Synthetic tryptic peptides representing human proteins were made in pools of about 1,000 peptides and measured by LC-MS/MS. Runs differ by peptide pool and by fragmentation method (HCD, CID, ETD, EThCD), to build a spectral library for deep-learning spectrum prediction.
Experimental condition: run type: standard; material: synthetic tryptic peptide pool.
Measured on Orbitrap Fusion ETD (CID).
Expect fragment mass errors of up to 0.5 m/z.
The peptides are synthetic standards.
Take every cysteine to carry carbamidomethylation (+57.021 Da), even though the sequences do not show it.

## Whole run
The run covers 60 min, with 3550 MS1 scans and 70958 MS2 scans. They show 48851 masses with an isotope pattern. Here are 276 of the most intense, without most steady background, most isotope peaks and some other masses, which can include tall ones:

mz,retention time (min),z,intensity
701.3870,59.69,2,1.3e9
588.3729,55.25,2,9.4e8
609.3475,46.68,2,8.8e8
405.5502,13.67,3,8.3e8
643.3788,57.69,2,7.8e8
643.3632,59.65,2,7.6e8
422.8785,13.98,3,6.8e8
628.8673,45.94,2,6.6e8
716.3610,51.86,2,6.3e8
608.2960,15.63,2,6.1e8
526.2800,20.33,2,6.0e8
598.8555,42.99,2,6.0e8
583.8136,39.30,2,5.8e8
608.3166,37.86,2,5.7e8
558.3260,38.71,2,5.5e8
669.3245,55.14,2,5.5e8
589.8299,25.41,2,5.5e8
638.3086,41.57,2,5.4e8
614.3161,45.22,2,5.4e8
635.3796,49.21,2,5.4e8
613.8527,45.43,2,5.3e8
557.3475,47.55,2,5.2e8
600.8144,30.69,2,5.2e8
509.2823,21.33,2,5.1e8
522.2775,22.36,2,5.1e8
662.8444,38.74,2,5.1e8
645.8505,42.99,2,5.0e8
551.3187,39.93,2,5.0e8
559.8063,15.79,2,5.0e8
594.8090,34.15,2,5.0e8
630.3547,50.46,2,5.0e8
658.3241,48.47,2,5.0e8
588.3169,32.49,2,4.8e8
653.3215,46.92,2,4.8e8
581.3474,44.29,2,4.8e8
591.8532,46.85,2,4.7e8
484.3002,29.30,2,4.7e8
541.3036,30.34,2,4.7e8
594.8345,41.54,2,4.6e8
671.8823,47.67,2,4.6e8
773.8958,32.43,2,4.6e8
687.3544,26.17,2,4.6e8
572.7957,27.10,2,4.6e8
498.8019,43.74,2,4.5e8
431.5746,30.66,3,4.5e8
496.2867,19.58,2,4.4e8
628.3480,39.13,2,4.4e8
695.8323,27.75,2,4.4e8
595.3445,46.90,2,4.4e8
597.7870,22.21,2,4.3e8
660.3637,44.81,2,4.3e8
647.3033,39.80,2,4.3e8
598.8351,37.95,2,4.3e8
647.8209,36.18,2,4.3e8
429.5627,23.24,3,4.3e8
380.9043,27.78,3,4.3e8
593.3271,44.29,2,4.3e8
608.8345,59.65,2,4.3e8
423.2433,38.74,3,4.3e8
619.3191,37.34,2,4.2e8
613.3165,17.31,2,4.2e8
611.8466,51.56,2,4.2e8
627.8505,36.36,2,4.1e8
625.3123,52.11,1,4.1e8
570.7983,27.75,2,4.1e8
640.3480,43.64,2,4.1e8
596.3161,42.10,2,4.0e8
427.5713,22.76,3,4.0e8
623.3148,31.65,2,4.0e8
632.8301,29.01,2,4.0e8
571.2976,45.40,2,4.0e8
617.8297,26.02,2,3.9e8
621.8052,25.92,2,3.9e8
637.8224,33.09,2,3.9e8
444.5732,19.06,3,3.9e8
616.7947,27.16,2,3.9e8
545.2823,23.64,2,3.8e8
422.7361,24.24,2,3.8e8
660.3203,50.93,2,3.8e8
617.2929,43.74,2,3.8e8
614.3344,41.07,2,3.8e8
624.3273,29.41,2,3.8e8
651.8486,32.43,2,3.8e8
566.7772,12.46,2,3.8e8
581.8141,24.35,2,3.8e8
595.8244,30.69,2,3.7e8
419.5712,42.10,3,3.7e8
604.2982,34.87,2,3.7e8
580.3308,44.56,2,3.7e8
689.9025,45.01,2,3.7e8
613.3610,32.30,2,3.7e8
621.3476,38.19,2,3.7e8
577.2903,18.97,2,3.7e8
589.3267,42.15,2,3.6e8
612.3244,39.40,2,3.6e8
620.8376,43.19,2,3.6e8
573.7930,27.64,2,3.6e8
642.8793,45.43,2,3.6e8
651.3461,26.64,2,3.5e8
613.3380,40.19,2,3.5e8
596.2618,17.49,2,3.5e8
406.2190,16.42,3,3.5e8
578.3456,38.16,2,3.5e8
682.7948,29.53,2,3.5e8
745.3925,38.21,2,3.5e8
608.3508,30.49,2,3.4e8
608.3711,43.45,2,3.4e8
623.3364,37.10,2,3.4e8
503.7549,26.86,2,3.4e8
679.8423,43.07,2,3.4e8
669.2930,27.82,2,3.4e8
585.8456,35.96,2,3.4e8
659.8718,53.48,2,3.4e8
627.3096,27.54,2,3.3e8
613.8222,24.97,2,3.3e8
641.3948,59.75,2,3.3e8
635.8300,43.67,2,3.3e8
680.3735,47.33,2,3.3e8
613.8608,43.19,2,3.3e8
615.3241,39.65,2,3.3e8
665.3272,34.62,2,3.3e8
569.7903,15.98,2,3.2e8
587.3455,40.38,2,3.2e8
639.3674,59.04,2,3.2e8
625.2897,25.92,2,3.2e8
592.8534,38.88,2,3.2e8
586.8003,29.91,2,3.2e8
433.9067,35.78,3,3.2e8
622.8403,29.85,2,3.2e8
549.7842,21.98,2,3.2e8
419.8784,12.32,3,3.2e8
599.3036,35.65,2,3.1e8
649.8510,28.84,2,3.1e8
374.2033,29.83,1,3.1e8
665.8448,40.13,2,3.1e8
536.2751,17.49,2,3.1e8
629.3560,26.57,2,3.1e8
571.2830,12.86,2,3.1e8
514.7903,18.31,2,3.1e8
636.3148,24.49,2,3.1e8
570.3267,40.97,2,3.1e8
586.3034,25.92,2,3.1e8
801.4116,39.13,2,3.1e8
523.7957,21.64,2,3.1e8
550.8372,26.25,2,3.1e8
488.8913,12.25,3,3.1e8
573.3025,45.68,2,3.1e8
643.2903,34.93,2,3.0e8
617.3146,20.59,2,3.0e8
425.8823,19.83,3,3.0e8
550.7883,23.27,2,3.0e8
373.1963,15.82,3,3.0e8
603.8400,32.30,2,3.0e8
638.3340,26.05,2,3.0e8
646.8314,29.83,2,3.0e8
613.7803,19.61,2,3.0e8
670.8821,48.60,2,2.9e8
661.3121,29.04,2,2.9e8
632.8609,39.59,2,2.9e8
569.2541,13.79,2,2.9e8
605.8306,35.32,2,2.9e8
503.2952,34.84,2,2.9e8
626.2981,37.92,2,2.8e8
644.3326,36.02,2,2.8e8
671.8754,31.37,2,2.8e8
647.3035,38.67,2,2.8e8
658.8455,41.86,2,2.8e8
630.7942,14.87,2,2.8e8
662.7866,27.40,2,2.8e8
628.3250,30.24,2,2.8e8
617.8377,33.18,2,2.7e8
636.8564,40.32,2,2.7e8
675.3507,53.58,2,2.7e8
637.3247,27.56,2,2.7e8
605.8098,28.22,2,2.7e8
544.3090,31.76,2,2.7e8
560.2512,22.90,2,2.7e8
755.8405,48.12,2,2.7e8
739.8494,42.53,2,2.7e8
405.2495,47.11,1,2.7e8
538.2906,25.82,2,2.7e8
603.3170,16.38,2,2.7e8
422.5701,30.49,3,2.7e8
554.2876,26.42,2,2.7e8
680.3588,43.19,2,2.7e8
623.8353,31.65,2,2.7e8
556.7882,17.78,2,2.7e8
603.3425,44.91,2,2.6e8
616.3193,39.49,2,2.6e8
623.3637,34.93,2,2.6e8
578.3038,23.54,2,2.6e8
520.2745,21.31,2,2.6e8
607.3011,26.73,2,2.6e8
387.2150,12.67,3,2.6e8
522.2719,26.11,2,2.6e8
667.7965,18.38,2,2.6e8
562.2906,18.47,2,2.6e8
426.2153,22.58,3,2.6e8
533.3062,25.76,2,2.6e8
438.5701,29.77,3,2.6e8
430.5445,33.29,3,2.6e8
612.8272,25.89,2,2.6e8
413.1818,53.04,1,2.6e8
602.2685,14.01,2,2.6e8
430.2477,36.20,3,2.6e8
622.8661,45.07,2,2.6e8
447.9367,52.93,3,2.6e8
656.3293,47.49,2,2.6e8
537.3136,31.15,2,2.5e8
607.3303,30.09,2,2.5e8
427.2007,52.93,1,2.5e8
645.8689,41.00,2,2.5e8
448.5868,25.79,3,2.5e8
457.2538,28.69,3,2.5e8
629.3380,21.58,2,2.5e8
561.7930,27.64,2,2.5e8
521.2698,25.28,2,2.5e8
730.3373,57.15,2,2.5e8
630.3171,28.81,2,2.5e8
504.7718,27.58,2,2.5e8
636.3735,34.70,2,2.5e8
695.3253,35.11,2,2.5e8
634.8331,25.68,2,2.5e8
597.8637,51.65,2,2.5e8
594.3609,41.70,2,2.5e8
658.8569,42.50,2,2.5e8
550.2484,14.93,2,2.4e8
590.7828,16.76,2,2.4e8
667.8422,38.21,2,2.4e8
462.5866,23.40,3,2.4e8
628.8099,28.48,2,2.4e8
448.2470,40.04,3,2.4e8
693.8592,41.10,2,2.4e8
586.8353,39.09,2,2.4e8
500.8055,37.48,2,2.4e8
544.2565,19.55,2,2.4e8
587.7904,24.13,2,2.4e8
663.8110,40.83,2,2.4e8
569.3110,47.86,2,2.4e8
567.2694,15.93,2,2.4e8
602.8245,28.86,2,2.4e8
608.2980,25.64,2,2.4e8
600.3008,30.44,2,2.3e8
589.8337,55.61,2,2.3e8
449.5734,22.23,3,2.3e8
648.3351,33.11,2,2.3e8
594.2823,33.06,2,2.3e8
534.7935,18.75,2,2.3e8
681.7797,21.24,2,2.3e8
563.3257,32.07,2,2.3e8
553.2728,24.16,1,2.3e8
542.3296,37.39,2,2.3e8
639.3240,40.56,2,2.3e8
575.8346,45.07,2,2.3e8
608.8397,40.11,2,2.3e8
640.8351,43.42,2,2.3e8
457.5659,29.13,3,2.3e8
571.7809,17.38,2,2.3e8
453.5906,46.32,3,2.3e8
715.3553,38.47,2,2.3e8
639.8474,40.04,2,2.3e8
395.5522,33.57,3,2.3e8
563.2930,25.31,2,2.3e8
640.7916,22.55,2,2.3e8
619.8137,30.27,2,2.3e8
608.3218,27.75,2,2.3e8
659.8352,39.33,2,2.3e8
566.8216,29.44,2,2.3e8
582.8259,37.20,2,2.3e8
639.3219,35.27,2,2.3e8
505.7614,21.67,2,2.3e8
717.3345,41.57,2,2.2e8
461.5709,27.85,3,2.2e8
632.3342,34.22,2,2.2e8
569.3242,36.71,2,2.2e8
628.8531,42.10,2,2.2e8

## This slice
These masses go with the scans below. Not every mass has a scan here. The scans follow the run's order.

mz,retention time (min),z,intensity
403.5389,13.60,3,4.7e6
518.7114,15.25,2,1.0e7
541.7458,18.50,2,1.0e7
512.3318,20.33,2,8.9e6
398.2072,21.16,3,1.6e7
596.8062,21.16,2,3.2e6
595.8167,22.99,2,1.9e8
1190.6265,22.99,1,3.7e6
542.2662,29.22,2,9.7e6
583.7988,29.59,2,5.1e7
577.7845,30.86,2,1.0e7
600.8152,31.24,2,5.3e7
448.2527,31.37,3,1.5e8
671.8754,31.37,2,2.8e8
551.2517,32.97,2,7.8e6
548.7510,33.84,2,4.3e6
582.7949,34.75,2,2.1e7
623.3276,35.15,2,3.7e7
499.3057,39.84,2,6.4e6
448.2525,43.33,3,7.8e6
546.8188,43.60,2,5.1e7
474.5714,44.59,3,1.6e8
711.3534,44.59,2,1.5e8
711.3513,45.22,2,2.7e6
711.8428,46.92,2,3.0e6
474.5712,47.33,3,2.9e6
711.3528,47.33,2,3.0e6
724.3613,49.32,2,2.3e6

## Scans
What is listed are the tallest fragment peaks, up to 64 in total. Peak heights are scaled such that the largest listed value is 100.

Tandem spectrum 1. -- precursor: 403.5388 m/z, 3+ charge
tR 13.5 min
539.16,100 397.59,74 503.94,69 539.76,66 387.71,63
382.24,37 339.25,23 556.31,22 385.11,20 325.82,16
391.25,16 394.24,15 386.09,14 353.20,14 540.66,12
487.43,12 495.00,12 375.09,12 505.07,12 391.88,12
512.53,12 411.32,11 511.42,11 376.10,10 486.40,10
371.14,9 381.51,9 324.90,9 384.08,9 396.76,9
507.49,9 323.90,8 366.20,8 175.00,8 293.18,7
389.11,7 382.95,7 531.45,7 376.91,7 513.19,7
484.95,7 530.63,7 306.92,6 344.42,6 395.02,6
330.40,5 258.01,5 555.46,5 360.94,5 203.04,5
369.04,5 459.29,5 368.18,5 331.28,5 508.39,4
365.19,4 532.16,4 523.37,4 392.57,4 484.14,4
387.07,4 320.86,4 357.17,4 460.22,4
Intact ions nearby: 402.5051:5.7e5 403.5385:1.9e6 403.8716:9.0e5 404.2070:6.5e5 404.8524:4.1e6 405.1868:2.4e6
Explained peaks: 375.09: y3 | 503.94: y8^2 | 539.16: y9^2 | 203.04: b2 | 353.20: b6^2 | 397.59: precursor-H2O^3
Proposed sequence: MAKM[Oxidation]QVEVEK
How sure: very likely

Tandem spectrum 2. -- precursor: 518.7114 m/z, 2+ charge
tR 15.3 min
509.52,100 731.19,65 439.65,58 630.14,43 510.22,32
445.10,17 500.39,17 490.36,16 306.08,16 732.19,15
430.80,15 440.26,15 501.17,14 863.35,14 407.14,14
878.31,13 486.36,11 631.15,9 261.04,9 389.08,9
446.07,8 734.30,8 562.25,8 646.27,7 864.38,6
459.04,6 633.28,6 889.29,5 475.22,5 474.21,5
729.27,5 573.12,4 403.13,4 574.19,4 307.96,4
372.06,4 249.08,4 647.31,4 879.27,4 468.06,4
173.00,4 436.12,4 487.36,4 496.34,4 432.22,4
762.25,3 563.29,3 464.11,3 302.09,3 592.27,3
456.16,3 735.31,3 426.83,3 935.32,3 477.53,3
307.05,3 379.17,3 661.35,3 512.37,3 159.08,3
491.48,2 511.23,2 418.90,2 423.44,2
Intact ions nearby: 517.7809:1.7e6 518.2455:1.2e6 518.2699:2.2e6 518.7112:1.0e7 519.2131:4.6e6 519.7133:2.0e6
Explained peaks: 307.96: y2 | 445.10: y3 | 573.12: y4 | 630.14: y5 | 731.19: y6 | 878.31: y7 | 439.65: y7^2 | 935.32: y8 | 159.08: b2 | 306.08: b3 | 407.14: b4 | 464.11: b5 | 592.27: b6 | 729.27: b7 | 889.29: b8 | 430.80: y7-H2O^2 | 389.08: b4-H2O | 379.17: a4 | 509.52: precursor-H2O^2 | 631.15: y5+i | 732.19: y6+i | 879.27: y7+i
Proposed sequence: TGFTGQHCE
How sure: near certain

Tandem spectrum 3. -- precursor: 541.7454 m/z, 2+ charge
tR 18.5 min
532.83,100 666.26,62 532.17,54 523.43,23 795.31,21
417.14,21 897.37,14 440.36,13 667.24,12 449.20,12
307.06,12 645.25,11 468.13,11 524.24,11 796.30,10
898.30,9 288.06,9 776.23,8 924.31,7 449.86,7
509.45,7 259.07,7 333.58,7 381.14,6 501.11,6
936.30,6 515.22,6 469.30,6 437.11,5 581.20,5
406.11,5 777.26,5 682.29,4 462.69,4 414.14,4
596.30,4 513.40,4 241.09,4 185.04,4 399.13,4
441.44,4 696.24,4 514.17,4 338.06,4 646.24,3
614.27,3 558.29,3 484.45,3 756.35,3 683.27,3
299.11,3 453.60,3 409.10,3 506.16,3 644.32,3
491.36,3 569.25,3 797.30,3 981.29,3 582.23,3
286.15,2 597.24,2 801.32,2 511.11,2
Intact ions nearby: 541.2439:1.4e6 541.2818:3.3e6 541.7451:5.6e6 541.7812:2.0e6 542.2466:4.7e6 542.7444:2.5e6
Explained peaks: 307.06: y2 | 406.11: y3 | 569.25: y4 | 666.26: y5 | 333.58: y5^2 | 795.31: y6 | 924.31: y7 | 462.69: y7^2 | 981.29: y8 | 288.06: b3 | 417.14: b4 | 514.17: b5 | 776.23: b7 | 936.30: b8 | 399.13: b4-H2O | 532.83: precursor-H2O^2 | 667.24: y5+i | 796.30: y6+i
Proposed sequence: TGEEPYVCK
How sure: near certain

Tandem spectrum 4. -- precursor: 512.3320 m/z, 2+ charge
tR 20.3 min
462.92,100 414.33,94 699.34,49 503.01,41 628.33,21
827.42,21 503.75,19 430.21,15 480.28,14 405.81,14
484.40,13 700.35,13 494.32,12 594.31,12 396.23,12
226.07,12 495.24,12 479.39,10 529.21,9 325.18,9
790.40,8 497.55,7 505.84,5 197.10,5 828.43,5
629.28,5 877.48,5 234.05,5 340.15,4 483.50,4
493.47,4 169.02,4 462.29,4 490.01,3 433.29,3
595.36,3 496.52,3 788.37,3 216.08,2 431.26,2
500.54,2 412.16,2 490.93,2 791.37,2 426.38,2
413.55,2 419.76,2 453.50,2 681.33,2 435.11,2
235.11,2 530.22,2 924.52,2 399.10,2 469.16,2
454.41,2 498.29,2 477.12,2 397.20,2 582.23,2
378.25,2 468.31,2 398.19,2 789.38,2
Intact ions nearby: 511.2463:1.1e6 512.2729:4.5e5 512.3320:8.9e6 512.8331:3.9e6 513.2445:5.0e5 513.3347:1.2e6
Explained peaks: 234.05: y2 | 430.21: y4 | 529.21: y5 | 628.33: y6 | 699.34: y7 | 827.42: y8 | 414.33: y8^2 | 924.52: y9 | 462.92: y9^2 | 197.10: b2 | 325.18: b3 | 396.23: b4 | 594.31: b6 | 790.40: b8 | 877.48: b9 | 216.08: y2-H2O | 412.16: y4-H2O | 681.33: y7-H2O | 378.25: b4-H2O | 169.02: a2 | 503.01: precursor-H2O^2 | 397.20: b4+i | 431.26: y4+i | 530.22: y5+i | 595.36: b6+i | 629.28: y6+i | 700.35: y7+i | 791.37: b8+i | 828.43: y8+i
Proposed sequence: VPKAVVPVSK
How sure: near certain

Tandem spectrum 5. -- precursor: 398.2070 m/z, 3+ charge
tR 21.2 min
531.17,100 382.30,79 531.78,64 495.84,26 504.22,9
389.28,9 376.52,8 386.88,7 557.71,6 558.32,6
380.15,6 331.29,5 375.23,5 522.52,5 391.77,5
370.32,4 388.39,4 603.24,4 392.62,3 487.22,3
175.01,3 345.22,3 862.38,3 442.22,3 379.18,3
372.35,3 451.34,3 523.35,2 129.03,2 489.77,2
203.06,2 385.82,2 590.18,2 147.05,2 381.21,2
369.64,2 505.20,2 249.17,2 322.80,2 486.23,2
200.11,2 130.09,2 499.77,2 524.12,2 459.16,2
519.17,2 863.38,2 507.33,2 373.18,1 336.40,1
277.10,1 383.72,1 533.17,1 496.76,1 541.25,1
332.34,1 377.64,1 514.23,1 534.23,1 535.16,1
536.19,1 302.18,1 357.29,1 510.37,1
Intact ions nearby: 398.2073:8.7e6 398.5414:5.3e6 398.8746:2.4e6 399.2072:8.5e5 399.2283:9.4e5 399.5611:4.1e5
Compared with scan 1, the neutral mass is about 16.00 Da lighter. Shared peaks include that scan's b2 and y3. Shifted by that mass, divided by the ion's charge: that scan's b6^2 to 345.22, y8^2 to 495.84, y9^2 to 531.17.
Explained peaks: 147.05: y1 | 375.23: y3 | 504.22: y4 | 603.24: y5 | 862.38: y7 | 495.84: y8^2 | 531.17: y9^2 | 203.06: b2 | 590.18: b5 | 345.22: b6^2 | 129.03: y1-H2O | 175.01: a2 | 505.20: y4+i | 863.38: y7+i
Proposed sequence: MAKMQVEVEK
How sure: near certain

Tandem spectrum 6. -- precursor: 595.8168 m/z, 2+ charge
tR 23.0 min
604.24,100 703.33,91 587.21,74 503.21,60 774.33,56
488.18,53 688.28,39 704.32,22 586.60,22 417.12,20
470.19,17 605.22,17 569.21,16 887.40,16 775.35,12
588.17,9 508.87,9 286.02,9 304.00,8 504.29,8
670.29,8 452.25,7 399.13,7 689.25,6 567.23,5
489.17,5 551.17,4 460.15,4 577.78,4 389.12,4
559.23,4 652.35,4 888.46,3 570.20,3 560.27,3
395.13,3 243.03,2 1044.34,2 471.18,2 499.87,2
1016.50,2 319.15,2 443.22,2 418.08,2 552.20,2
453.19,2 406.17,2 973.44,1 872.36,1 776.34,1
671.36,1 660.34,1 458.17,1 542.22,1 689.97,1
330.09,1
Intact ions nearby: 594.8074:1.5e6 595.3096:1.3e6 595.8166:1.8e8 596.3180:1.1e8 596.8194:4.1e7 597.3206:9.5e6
Explained peaks: 319.15: y3 | 406.17: y4 | 503.21: y5 | 604.24: y6 | 703.33: y7 | 774.33: y8 | 887.40: y9 | 508.87: y10^2 | 304.00: b3 | 417.12: b4 | 488.18: b5 | 688.28: b7 | 872.36: b9 | 973.44: b10 | 1044.34: b11 | 286.02: b3-H2O | 399.13: b4-H2O | 470.19: b5-H2O | 569.21: b6-H2O | 670.29: b7-H2O | 460.15: a5 | 559.23: a6 | 586.60: precursor-H2O^2 | 418.08: b4+i | 489.17: b5+i | 504.29: y5+i | 570.20: b6-H2O+i | 605.22: y6+i | 671.36: b7-H2O+i | 689.25: b7+i | 704.32: y7+i | 775.35: y8+i | 888.46: y9+i
Proposed sequence: SSELAVTPSTAK
How sure: near certain

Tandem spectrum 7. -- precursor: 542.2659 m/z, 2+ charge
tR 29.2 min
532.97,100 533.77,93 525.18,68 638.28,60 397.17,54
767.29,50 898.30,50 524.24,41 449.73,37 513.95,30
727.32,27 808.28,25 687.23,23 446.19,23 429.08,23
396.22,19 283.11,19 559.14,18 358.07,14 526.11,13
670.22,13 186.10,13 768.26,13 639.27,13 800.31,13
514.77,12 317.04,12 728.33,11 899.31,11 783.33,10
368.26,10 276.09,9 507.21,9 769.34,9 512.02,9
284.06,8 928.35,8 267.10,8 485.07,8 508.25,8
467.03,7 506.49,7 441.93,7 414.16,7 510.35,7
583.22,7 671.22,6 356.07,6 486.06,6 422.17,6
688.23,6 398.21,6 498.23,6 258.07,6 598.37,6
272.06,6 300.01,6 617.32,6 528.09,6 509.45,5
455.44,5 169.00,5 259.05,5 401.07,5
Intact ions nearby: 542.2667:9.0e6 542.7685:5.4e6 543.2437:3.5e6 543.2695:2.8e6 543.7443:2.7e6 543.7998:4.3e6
Explained peaks: 284.06: y2 | 397.17: y3 | 525.18: y4 | 638.28: y5 | 767.29: y6 | 898.30: y7 | 449.73: y7^2 | 186.10: b2 | 317.04: b3 | 446.19: b4 | 559.14: b5 | 687.23: b6 | 800.31: b7 | 928.35: b8 | 267.10: y2-NH3 | 169.00: b2-NH3 | 300.01: b3-NH3 | 429.08: b4-NH3 | 670.22: b6-NH3 | 783.33: b7-NH3 | 507.21: y4-H2O or y8^2 | 532.97: precursor-H2O^2 | 398.21: y3+i | 526.11: y4+i | 639.27: y5+i | 671.22: b6-NH3+i | 688.23: b6+i | 768.26: y6+i | 899.31: y7+i
Proposed sequence: ANMELQLQH
How sure: near certain

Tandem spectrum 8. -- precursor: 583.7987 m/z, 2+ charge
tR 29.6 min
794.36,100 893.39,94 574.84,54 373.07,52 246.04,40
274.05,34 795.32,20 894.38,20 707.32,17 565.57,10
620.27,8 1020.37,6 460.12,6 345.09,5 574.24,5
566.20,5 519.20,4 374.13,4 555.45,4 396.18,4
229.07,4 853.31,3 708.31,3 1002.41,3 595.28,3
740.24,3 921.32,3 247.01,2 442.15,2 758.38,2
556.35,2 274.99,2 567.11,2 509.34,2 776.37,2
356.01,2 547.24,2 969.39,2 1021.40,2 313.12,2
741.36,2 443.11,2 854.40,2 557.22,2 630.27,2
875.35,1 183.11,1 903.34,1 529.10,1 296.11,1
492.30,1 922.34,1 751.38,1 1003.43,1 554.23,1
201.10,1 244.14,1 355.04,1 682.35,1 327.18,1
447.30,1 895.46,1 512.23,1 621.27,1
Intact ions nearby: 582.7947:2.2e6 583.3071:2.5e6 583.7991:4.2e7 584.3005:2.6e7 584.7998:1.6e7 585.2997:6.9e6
Explained peaks: 519.20: y4 | 620.27: y5 | 707.32: y6 | 794.36: y7 | 893.39: y8 | 274.05: b2 | 373.07: b3 | 460.12: b4 | 921.32: b8 | 1020.37: b9 | 229.07: y2-NH3 | 776.37: y7-H2O | 442.15: b4-H2O | 1002.41: b9-H2O | 345.09: a3 | 246.04: a2 or y2 | 574.84: precursor-H2O^2 | 374.13: b3+i | 621.27: y5+i | 708.31: y6+i | 795.32: y7+i | 894.38: y8+i | 922.34: b8+i | 1003.43: b9-H2O+i | 1021.40: b9+i
Proposed sequence: CLVSSTCIVK
How sure: near certain

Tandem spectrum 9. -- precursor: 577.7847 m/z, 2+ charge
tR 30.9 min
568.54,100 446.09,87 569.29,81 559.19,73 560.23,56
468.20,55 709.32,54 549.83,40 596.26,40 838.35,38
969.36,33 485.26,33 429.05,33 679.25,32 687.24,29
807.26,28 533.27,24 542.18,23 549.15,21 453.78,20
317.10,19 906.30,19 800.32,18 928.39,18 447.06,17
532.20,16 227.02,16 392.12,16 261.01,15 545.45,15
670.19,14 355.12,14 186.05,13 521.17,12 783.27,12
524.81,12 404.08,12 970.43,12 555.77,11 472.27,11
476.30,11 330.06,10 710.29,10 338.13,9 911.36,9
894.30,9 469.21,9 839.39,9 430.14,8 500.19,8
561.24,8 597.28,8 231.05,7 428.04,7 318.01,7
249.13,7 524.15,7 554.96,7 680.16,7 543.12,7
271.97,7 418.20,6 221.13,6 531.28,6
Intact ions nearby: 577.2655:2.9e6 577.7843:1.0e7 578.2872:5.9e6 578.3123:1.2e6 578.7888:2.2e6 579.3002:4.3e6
Relative to scan 7, this peptide measures about 71.04 Da heavier. The peaks in common include scan 7's b2, b3, b4, b5, b6, b7 and b8. Shifted by that mass: scan 7's y2 to 355.12 (y3 here), y3 to 468.20 (y4 here), y4 to 596.26 (y5 here), y5 to 709.32 (y6 here), y6 to 838.35 (y7 here).
Explained peaks: 227.02: y2 | 355.12: y3 | 468.20: y4 | 596.26: y5 | 709.32: y6 | 838.35: y7 | 969.36: y8 | 485.26: y8^2 | 186.05: b2 | 317.10: b3 | 446.09: b4 | 559.19: b5 | 687.24: b6 | 800.32: b7 | 928.39: b8 | 338.13: y3-NH3 | 428.04: b4-H2O | 429.05: b4-NH3 | 670.19: b6-NH3 | 783.27: b7-NH3 | 911.36: b8-NH3 | 418.20: a4 | 531.28: a5 | 533.27: b9^2 or y9-H2O^2 | 542.18: b5-NH3 or y9^2 | 568.54: precursor-H2O^2 | 430.14: b4-NH3+i | 447.06: b4+i | 469.21: y4+i | 597.28: y5+i | 710.29: y6+i | 839.39: y7+i | 970.43: y8+i
Proposed sequence: ANMELQLQHA
How sure: near certain

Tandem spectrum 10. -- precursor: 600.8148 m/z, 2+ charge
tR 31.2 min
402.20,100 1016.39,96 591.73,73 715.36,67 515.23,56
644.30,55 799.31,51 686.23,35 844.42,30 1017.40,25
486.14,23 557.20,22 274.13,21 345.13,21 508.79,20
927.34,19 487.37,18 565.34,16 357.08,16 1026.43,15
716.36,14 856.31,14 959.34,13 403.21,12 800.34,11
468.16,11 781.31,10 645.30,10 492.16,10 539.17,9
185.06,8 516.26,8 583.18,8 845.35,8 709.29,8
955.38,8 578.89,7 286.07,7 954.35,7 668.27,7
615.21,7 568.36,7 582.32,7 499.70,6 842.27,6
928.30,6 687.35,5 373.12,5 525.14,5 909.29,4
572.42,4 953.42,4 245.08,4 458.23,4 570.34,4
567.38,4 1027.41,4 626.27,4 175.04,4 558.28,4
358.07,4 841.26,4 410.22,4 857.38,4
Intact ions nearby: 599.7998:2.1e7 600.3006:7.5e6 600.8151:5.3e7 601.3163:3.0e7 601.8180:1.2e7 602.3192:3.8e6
Explained peaks: 175.04: y1 | 274.13: y2 | 345.13: y3 | 402.20: y4 | 515.23: y5 | 644.30: y6 | 715.36: y7 | 844.42: y8 | 959.34: y9 | 1016.39: y10 | 508.79: y10^2 | 565.34: y11^2 | 185.06: b2 | 357.08: b4 | 486.14: b5 | 557.20: b6 | 686.23: b7 | 799.31: b8 | 856.31: b9 | 927.34: b10 | 1026.43: b11 | 626.27: y6-H2O | 468.16: b5-H2O | 539.17: b6-H2O | 668.27: b7-H2O | 781.31: b8-H2O | 909.29: b10-H2O | 458.23: a5 | 591.73: precursor-H2O^2 | 358.07: b4+i | 403.21: y4+i | 516.26: y5+i | 558.28: b6+i | 645.30: y6+i | 687.35: b7+i | 716.36: y7+i | 800.34: b8+i | 845.35: y8+i | 857.38: b9+i | 928.30: b10+i | 1017.40: y10+i | 1027.41: b11+i
Proposed sequence: ALGDEAELGAVR
How sure: near certain

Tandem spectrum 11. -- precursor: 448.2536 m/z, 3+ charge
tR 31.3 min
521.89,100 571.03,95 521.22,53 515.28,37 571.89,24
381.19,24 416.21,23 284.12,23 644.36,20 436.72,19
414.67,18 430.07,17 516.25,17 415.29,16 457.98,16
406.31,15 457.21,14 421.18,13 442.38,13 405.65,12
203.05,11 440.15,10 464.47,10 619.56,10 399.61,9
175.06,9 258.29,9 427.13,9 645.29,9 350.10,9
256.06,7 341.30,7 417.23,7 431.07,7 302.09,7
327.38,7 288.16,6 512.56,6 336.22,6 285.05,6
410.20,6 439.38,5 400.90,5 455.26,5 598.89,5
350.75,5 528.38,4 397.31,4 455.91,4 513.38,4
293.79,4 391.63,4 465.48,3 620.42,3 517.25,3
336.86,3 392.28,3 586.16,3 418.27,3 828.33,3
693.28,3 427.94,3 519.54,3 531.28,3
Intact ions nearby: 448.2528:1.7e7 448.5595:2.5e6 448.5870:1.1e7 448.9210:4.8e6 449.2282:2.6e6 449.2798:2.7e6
Explained peaks: 175.06: y1 | 288.16: y2 | 416.21: y3 | 515.28: y4 | 258.29: y4^2 | 644.36: y5 | 457.21: y7^2 | 521.22: y8^2 | 571.03: y9^2 | 381.19: y9^3 | 203.05: b2 | 302.09: b3 | 430.07: b4 | 586.16: b5 | 293.79: b5^2 | 350.10: b6^2 | 828.33: b7 | 414.67: b7^2 | 464.47: b8^2 | 528.38: b9^2 | 284.12: b3-H2O | 405.65: b7-H2O^2 | 442.38: precursor-H2O^3 | 417.23: y3+i | 431.07: b4+i | 516.25: y4+i | 645.29: y5+i
Proposed sequence: DSVQRLEVQLR
How sure: near certain

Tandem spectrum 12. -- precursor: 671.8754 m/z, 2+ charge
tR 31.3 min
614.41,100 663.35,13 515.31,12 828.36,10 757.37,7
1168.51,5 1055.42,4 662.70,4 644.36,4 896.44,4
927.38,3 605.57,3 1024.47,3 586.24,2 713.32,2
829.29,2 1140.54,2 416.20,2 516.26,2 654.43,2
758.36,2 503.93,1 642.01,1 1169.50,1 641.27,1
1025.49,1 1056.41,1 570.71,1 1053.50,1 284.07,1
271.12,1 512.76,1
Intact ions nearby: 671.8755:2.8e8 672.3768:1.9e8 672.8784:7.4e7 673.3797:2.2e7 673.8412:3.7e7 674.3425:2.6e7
The same neutral mass as scan 11, in a different charge state and at about the same time. Shared peaks include scan 11's b5, b7, y3, y4 and y5.
Explained peaks: 416.20: y3 | 515.31: y4 | 644.36: y5 | 757.37: y6 | 614.41: y10^2 | 586.24: b5 | 828.36: b7 | 927.38: b8 | 1055.42: b9 | 1168.51: b10 | 896.44: y7-NH3 | 1024.47: y8-NH3 | 284.07: b3-H2O | 662.70: precursor-H2O^2 | 516.26: y4+i | 758.36: y6+i | 829.29: b7+i | 1025.49: y8-NH3+i | 1056.41: b9+i | 1169.50: b10+i
Proposed sequence: DSVQRLEVQLR
How sure: near certain

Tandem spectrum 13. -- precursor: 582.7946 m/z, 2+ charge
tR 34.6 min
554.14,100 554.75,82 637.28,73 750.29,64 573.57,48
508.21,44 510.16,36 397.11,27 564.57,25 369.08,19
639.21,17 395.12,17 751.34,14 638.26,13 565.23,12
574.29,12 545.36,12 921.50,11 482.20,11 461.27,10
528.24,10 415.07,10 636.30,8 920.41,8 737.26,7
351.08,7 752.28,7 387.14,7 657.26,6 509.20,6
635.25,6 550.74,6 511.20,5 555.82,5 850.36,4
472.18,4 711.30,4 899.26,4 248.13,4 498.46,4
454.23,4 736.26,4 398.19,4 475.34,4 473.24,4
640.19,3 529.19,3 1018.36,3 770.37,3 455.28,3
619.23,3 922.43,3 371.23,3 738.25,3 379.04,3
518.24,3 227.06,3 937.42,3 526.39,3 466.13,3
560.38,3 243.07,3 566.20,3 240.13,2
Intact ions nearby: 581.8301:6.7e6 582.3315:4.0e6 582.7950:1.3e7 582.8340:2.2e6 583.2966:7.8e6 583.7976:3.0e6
Explained peaks: 248.13: y2 | 395.12: y3 | 508.21: y4 | 637.28: y5 | 750.29: y6 | 920.41: y8 | 518.24: y9^2 | 415.07: b4 | 528.24: b5 | 657.26: b6 | 770.37: b7 | 619.23: y5-H2O | 227.06: b2-H2O | 397.11: b4-H2O | 510.16: b5-H2O | 639.21: b6-H2O | 899.26: b8-H2O | 387.14: a4 | 573.57: precursor-H2O^2 | 398.19: b4-H2O+i | 509.20: y4+i | 511.20: b5-H2O+i | 529.19: b5+i | 638.26: y5+i | 640.19: b6-H2O+i | 751.34: y6+i
Proposed sequence: EDGLLEIM[Oxidation]TK
How sure: near certain

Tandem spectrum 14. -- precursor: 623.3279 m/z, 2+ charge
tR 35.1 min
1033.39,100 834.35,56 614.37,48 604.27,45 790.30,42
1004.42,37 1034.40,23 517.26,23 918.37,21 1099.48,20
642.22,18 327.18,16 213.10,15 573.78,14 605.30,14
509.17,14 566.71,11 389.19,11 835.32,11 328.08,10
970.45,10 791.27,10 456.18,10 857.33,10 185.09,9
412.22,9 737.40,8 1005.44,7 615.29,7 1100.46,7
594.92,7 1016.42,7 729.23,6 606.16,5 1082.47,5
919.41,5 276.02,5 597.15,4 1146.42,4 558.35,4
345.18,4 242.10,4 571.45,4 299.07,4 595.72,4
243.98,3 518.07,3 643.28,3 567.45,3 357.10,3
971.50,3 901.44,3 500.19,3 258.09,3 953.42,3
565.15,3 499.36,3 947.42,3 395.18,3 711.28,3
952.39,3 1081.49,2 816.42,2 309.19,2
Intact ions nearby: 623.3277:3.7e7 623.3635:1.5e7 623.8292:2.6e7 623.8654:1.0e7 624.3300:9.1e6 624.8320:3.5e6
Explained peaks: 276.02: y2 | 389.19: y3 | 517.26: y4 | 604.27: y5 | 790.30: y6 | 918.37: y7 | 1033.39: y8 | 1146.42: y9 | 573.78: y9^2 | 213.10: b2 | 328.08: b3 | 456.18: b4 | 642.22: b5 | 729.23: b6 | 857.33: b7 | 970.45: b8 | 1099.48: b9 | 258.09: y2-H2O | 500.19: y4-NH3 | 901.44: y7-NH3 | 1016.42: y8-NH3 | 711.28: b6-H2O | 952.39: b8-H2O | 953.42: b8-NH3 | 1081.49: b9-H2O | 1082.47: b9-NH3 | 185.09: a2 | 614.37: precursor-H2O^2 | 518.07: y4+i | 605.30: y5+i | 643.28: b5+i | 791.27: y6+i | 919.41: y7+i | 971.50: b8+i | 1034.40: y8+i | 1100.46: b9+i
Proposed sequence: VLDQWSQLEK
How sure: near certain

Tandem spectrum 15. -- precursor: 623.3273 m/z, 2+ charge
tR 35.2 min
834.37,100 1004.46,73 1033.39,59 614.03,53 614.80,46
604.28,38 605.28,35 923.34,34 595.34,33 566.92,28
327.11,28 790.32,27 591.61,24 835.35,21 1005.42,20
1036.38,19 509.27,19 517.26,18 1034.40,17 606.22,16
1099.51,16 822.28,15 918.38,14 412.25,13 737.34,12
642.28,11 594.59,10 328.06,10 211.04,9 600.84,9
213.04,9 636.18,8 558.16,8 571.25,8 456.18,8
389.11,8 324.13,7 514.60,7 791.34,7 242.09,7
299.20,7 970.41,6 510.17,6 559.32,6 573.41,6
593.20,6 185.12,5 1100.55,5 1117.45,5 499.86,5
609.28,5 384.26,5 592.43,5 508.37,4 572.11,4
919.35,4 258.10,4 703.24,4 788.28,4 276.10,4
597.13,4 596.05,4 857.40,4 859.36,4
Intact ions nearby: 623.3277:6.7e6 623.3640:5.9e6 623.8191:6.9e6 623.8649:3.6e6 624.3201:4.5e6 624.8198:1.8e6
The same precursor as scan 14 and at about the same time. Recurring here: scan 14's b9, y2, y3, y4, y5, y6, y7 and y8.
Explained peaks: 276.10: y2 | 389.11: y3 | 517.26: y4 | 604.28: y5 | 790.32: y6 | 918.38: y7 | 1033.39: y8 | 213.04: b2 | 456.18: b4 | 642.28: b5 | 857.40: b7 | 970.41: b8 | 1099.51: b9 | 258.10: y2-H2O | 185.12: a2 | 614.03: precursor-H2O^2 | 791.34: y6+i | 919.35: y7+i | 1034.40: y8+i | 1100.55: b9+i
Proposed sequence: VLDQWSQLEK
How sure: near certain

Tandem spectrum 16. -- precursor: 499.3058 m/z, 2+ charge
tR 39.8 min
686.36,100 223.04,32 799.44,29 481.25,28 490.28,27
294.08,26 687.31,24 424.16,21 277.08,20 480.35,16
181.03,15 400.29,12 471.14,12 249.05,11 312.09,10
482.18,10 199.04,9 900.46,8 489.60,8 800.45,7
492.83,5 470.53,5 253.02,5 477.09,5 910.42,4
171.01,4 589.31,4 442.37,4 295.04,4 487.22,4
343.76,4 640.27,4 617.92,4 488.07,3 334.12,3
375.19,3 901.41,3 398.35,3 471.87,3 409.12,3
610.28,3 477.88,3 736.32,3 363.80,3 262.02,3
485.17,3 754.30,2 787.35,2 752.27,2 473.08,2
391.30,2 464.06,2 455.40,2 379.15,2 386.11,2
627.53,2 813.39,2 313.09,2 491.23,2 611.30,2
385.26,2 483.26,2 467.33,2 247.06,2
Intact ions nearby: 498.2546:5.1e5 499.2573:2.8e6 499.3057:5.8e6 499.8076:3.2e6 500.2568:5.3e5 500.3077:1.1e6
Explained peaks: 262.02: y2 | 375.19: y3 | 589.31: y5 | 686.36: y6 | 799.44: y7 | 400.29: y7^2 | 900.46: y8 | 199.04: b2 | 312.09: b3 | 409.12: b4 | 736.32: b7 | 471.14: y4-NH3 | 181.03: b2-H2O | 294.08: b3-H2O | 171.01: a2 | 490.28: precursor-H2O^2 | 687.31: y6+i | 800.45: y7+i | 901.41: y8+i
Proposed sequence: PTLPTLLSR
How sure: near certain

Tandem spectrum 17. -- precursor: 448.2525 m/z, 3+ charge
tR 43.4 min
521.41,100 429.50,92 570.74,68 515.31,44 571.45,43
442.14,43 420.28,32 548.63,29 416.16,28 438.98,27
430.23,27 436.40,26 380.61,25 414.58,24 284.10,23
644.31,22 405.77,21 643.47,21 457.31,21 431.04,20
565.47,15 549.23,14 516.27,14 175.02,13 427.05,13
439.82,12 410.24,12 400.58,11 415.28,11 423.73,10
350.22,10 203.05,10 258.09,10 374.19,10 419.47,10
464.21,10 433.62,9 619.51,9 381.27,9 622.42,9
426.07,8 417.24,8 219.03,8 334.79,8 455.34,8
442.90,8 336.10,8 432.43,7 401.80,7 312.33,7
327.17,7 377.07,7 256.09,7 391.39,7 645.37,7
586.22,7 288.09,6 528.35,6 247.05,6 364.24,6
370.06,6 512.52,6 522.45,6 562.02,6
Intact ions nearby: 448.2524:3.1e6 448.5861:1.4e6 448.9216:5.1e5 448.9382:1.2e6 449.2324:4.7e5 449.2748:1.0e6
Same neutral mass as scan 12, at another charge, but 12 min later. Shared peaks include scan 12's b5, y3, y4 and y5.
Explained peaks: 288.09: y2 | 416.16: y3 | 515.31: y4 | 644.31: y5 | 457.31: y7^2 | 521.41: y8^2 | 570.74: y9^2 | 203.05: b2 | 430.23: b4 | 586.22: b5 | 350.22: b6^2 | 414.58: b7^2 | 464.21: b8^2 | 528.35: b9^2 | 284.10: b3-H2O | 175.02: y1 or a2 | 442.14: precursor-H2O^3 | 417.24: y3+i | 516.27: y4+i | 645.37: y5+i
Proposed sequence: DSVQRLEVQLR
How sure: near certain

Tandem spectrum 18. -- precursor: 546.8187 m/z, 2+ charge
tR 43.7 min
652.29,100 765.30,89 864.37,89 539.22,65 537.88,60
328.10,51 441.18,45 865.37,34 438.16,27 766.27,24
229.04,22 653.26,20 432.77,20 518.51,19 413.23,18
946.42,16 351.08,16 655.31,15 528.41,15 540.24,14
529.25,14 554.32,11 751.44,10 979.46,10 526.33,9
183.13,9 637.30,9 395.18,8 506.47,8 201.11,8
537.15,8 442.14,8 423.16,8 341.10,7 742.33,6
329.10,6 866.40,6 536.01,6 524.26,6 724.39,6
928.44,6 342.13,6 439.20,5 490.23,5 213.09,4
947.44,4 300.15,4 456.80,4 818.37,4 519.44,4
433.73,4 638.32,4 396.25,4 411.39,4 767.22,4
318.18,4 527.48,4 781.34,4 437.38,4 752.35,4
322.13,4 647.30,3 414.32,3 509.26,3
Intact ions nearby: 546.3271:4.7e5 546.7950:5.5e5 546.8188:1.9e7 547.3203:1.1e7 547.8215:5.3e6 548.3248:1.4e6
Explained peaks: 351.08: y3 | 438.16: y4 | 539.22: y5 | 652.29: y6 | 765.30: y7 | 864.37: y8 | 432.77: y8^2 | 979.46: y9 | 490.23: y9^2 | 229.04: b2 | 328.10: b3 | 441.18: b4 | 554.32: b5 | 655.31: b6 | 742.33: b7 | 946.42: b9 | 423.16: b4-H2O | 637.30: b6-H2O | 724.39: b7-H2O | 781.34: b8-H2O | 928.44: b9-H2O | 201.11: a2 | 300.15: a3 | 413.23: a4 | 537.88: precursor-H2O^2 | 439.20: y4+i | 442.14: b4+i | 540.24: y5+i | 638.32: b6-H2O+i | 653.26: y6+i | 766.27: y7+i | 865.37: y8+i | 947.44: b9+i
Proposed sequence: LDVLLTSGFK
How sure: near certain

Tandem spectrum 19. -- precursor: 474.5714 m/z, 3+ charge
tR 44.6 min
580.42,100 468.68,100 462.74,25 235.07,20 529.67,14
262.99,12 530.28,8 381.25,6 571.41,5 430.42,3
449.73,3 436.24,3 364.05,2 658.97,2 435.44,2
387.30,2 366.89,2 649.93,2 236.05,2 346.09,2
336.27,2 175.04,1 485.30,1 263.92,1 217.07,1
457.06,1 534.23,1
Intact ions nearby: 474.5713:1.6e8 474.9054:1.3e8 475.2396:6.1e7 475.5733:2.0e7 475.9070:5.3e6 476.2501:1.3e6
Explained peaks: 449.73: y7^2 | 529.67: y8^2 | 580.42: y9^2 | 387.30: y9^3 | 262.99: b2 | 364.05: b3 | 571.41: y9-H2O^2 | 235.07: a2 | 468.68: precursor-H2O^3
Proposed sequence: DFTCNLHVLFR
How sure: near certain

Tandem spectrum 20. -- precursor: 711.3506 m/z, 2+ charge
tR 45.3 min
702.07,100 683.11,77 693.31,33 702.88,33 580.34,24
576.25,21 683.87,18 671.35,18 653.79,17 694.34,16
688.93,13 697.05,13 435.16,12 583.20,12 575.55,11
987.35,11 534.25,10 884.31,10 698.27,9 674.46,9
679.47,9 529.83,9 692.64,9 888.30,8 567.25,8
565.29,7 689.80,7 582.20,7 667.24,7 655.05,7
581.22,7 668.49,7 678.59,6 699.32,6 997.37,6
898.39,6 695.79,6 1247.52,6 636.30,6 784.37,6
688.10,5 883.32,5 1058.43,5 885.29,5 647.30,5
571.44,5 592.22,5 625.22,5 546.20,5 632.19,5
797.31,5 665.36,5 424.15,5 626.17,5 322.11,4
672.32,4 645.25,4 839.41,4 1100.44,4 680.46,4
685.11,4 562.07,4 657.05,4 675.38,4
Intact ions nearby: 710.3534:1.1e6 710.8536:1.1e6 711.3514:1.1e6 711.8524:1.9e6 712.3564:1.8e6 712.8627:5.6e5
Explained peaks: 322.11: y2 | 435.16: y3 | 534.25: y4 | 671.35: y5 | 784.37: y6 | 898.39: y7 | 1058.43: y8 | 529.83: y8^2 | 580.34: y9^2 | 653.79: y10^2 | 888.30: b7 | 987.35: b8 | 1100.44: b9 | 1247.52: b10 | 702.07: precursor-H2O^2 | 672.32: y5+i
Proposed sequence: DFTCNLHVLFR
How sure: near certain

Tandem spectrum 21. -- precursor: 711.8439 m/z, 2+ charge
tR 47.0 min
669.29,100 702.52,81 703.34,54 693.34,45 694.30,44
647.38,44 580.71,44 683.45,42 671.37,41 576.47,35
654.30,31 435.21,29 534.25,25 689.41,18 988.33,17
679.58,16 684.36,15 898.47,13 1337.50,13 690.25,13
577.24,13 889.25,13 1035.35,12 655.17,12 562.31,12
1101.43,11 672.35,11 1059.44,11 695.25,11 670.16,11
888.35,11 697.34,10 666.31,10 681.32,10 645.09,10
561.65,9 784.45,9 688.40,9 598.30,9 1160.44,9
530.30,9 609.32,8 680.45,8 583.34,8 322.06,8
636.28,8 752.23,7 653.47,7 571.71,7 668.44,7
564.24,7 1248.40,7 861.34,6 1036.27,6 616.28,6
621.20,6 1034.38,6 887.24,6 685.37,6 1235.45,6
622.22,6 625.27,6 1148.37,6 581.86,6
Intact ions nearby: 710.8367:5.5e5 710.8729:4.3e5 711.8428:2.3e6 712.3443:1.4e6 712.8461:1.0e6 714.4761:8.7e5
Relative to scan 20, this peptide measures about 0.99 Da heavier. Recurring here: scan 20's y2, y3, y4, y5, y6, y8^2 and y9^2.
Explained peaks: 322.06: y2 | 435.21: y3 | 534.25: y4 | 671.37: y5 | 784.45: y6 | 1059.44: y8 | 530.30: y8^2 | 1160.44: y9 | 580.71: y9^2 | 654.30: y10^2 | 752.23: b6 | 889.25: b7 | 988.33: b8 | 1101.43: b9 | 1248.40: b10 | 571.71: y9-H2O^2 | 621.20: b5-H2O | 861.34: a7 | 702.52: precursor-H2O^2 | 672.35: y5+i
Proposed sequence: DFTCN[Deamidated]LHVLFR
How sure: very likely

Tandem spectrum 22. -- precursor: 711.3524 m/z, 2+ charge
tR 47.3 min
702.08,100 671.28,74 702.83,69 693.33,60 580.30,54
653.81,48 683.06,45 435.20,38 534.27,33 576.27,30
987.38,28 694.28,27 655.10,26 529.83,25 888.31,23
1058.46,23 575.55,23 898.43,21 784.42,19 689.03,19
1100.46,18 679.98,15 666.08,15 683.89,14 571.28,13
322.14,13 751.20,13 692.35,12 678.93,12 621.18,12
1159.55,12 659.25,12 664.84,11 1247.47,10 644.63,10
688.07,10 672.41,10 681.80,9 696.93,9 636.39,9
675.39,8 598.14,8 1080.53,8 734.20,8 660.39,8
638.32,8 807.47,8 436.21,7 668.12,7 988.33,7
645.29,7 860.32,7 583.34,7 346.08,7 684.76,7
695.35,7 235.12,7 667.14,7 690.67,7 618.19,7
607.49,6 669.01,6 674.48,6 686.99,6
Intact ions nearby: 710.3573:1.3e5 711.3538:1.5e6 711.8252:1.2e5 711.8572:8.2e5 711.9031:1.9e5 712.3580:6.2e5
The same precursor as scan 20, but 2 min later. The peaks in common include that scan's y4, y5, y6, y7, y8, y8^2, y9^2 and y10^2.
Explained peaks: 322.14: y2 | 435.20: y3 | 534.27: y4 | 671.28: y5 | 784.42: y6 | 898.43: y7 | 1058.46: y8 | 529.83: y8^2 | 1159.55: y9 | 580.30: y9^2 | 653.81: y10^2 | 638.32: b5 | 751.20: b6 | 888.31: b7 | 987.38: b8 | 1100.46: b9 | 1247.47: b10 | 571.28: y9-H2O^2 | 346.08: b3-H2O | 621.18: b5-NH3 | 734.20: b6-NH3 | 235.12: a2 | 860.32: a7 | 702.08: precursor-H2O^2 | 436.21: y3+i | 672.41: y5+i | 988.33: b8+i
Proposed sequence: DFTCNLHVLFR
How sure: near certain

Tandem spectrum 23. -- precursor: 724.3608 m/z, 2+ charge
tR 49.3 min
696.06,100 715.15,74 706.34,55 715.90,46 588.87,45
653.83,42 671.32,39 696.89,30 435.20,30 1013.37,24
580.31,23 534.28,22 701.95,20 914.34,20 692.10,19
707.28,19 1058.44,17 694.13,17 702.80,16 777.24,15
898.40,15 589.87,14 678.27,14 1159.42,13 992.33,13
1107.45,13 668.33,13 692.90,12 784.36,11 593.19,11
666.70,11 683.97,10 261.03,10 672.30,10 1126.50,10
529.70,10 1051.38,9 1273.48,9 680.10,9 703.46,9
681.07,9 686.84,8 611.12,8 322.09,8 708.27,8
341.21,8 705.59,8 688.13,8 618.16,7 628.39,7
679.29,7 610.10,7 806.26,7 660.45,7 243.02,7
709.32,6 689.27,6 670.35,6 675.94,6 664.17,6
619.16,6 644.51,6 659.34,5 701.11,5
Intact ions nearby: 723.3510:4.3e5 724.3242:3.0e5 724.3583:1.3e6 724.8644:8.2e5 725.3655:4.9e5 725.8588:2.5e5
Compared with scan 22, this peptide measures about 26.02 Da heavier. Shared peaks include scan 22's y5, y6, y7, y8, y8^2, y9, y9^2 and y10^2. Moved by the same mass: scan 22's b5 to 664.17, b6 to 777.24, b7 to 914.34, b8 to 1013.37, b9 to 1126.50.
Explained peaks: 322.09: y2 | 435.20: y3 | 534.28: y4 | 671.32: y5 | 784.36: y6 | 898.40: y7 | 1058.44: y8 | 529.70: y8^2 | 1159.42: y9 | 580.31: y9^2 | 653.83: y10^2 | 664.17: b5 | 777.24: b6 | 914.34: b7 | 1013.37: b8 | 1126.50: b9 | 1273.48: b10 | 261.03: a2 | 715.15: precursor-H2O^2 | 672.30: y5+i
Proposed sequence: [Delta:H(2)C(2)]-DFTCNLHVLFR
How sure: likely

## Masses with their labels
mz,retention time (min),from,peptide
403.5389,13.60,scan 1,MAKM[Oxidation]QVEVEK
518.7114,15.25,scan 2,TGFTGQHCE
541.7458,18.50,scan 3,TGEEPYVCK
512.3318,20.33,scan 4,VPKAVVPVSK
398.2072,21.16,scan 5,MAKMQVEVEK
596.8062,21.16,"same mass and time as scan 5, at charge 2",MAKMQVEVEK
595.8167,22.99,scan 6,SSELAVTPSTAK
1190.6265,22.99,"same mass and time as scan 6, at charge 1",SSELAVTPSTAK
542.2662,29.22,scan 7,ANMELQLQH
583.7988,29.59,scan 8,CLVSSTCIVK
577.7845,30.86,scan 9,ANMELQLQHA
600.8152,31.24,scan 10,ALGDEAELGAVR
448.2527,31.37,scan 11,DSVQRLEVQLR
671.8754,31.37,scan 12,DSVQRLEVQLR
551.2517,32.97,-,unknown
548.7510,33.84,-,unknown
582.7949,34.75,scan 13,EDGLLEIM[Oxidation]TK
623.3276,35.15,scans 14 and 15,VLDQWSQLEK
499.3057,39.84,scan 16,PTLPTLLSR
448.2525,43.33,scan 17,DSVQRLEVQLR
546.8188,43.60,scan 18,LDVLLTSGFK
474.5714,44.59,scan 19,DFTCNLHVLFR
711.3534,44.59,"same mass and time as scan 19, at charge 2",DFTCNLHVLFR
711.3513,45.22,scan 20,DFTCNLHVLFR
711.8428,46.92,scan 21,DFTCN[Deamidated]LHVLFR
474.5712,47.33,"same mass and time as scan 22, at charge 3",DFTCNLHVLFR
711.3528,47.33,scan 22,DFTCNLHVLFR
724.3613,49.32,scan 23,[Delta:H(2)C(2)]-DFTCNLHVLFR (uncertain)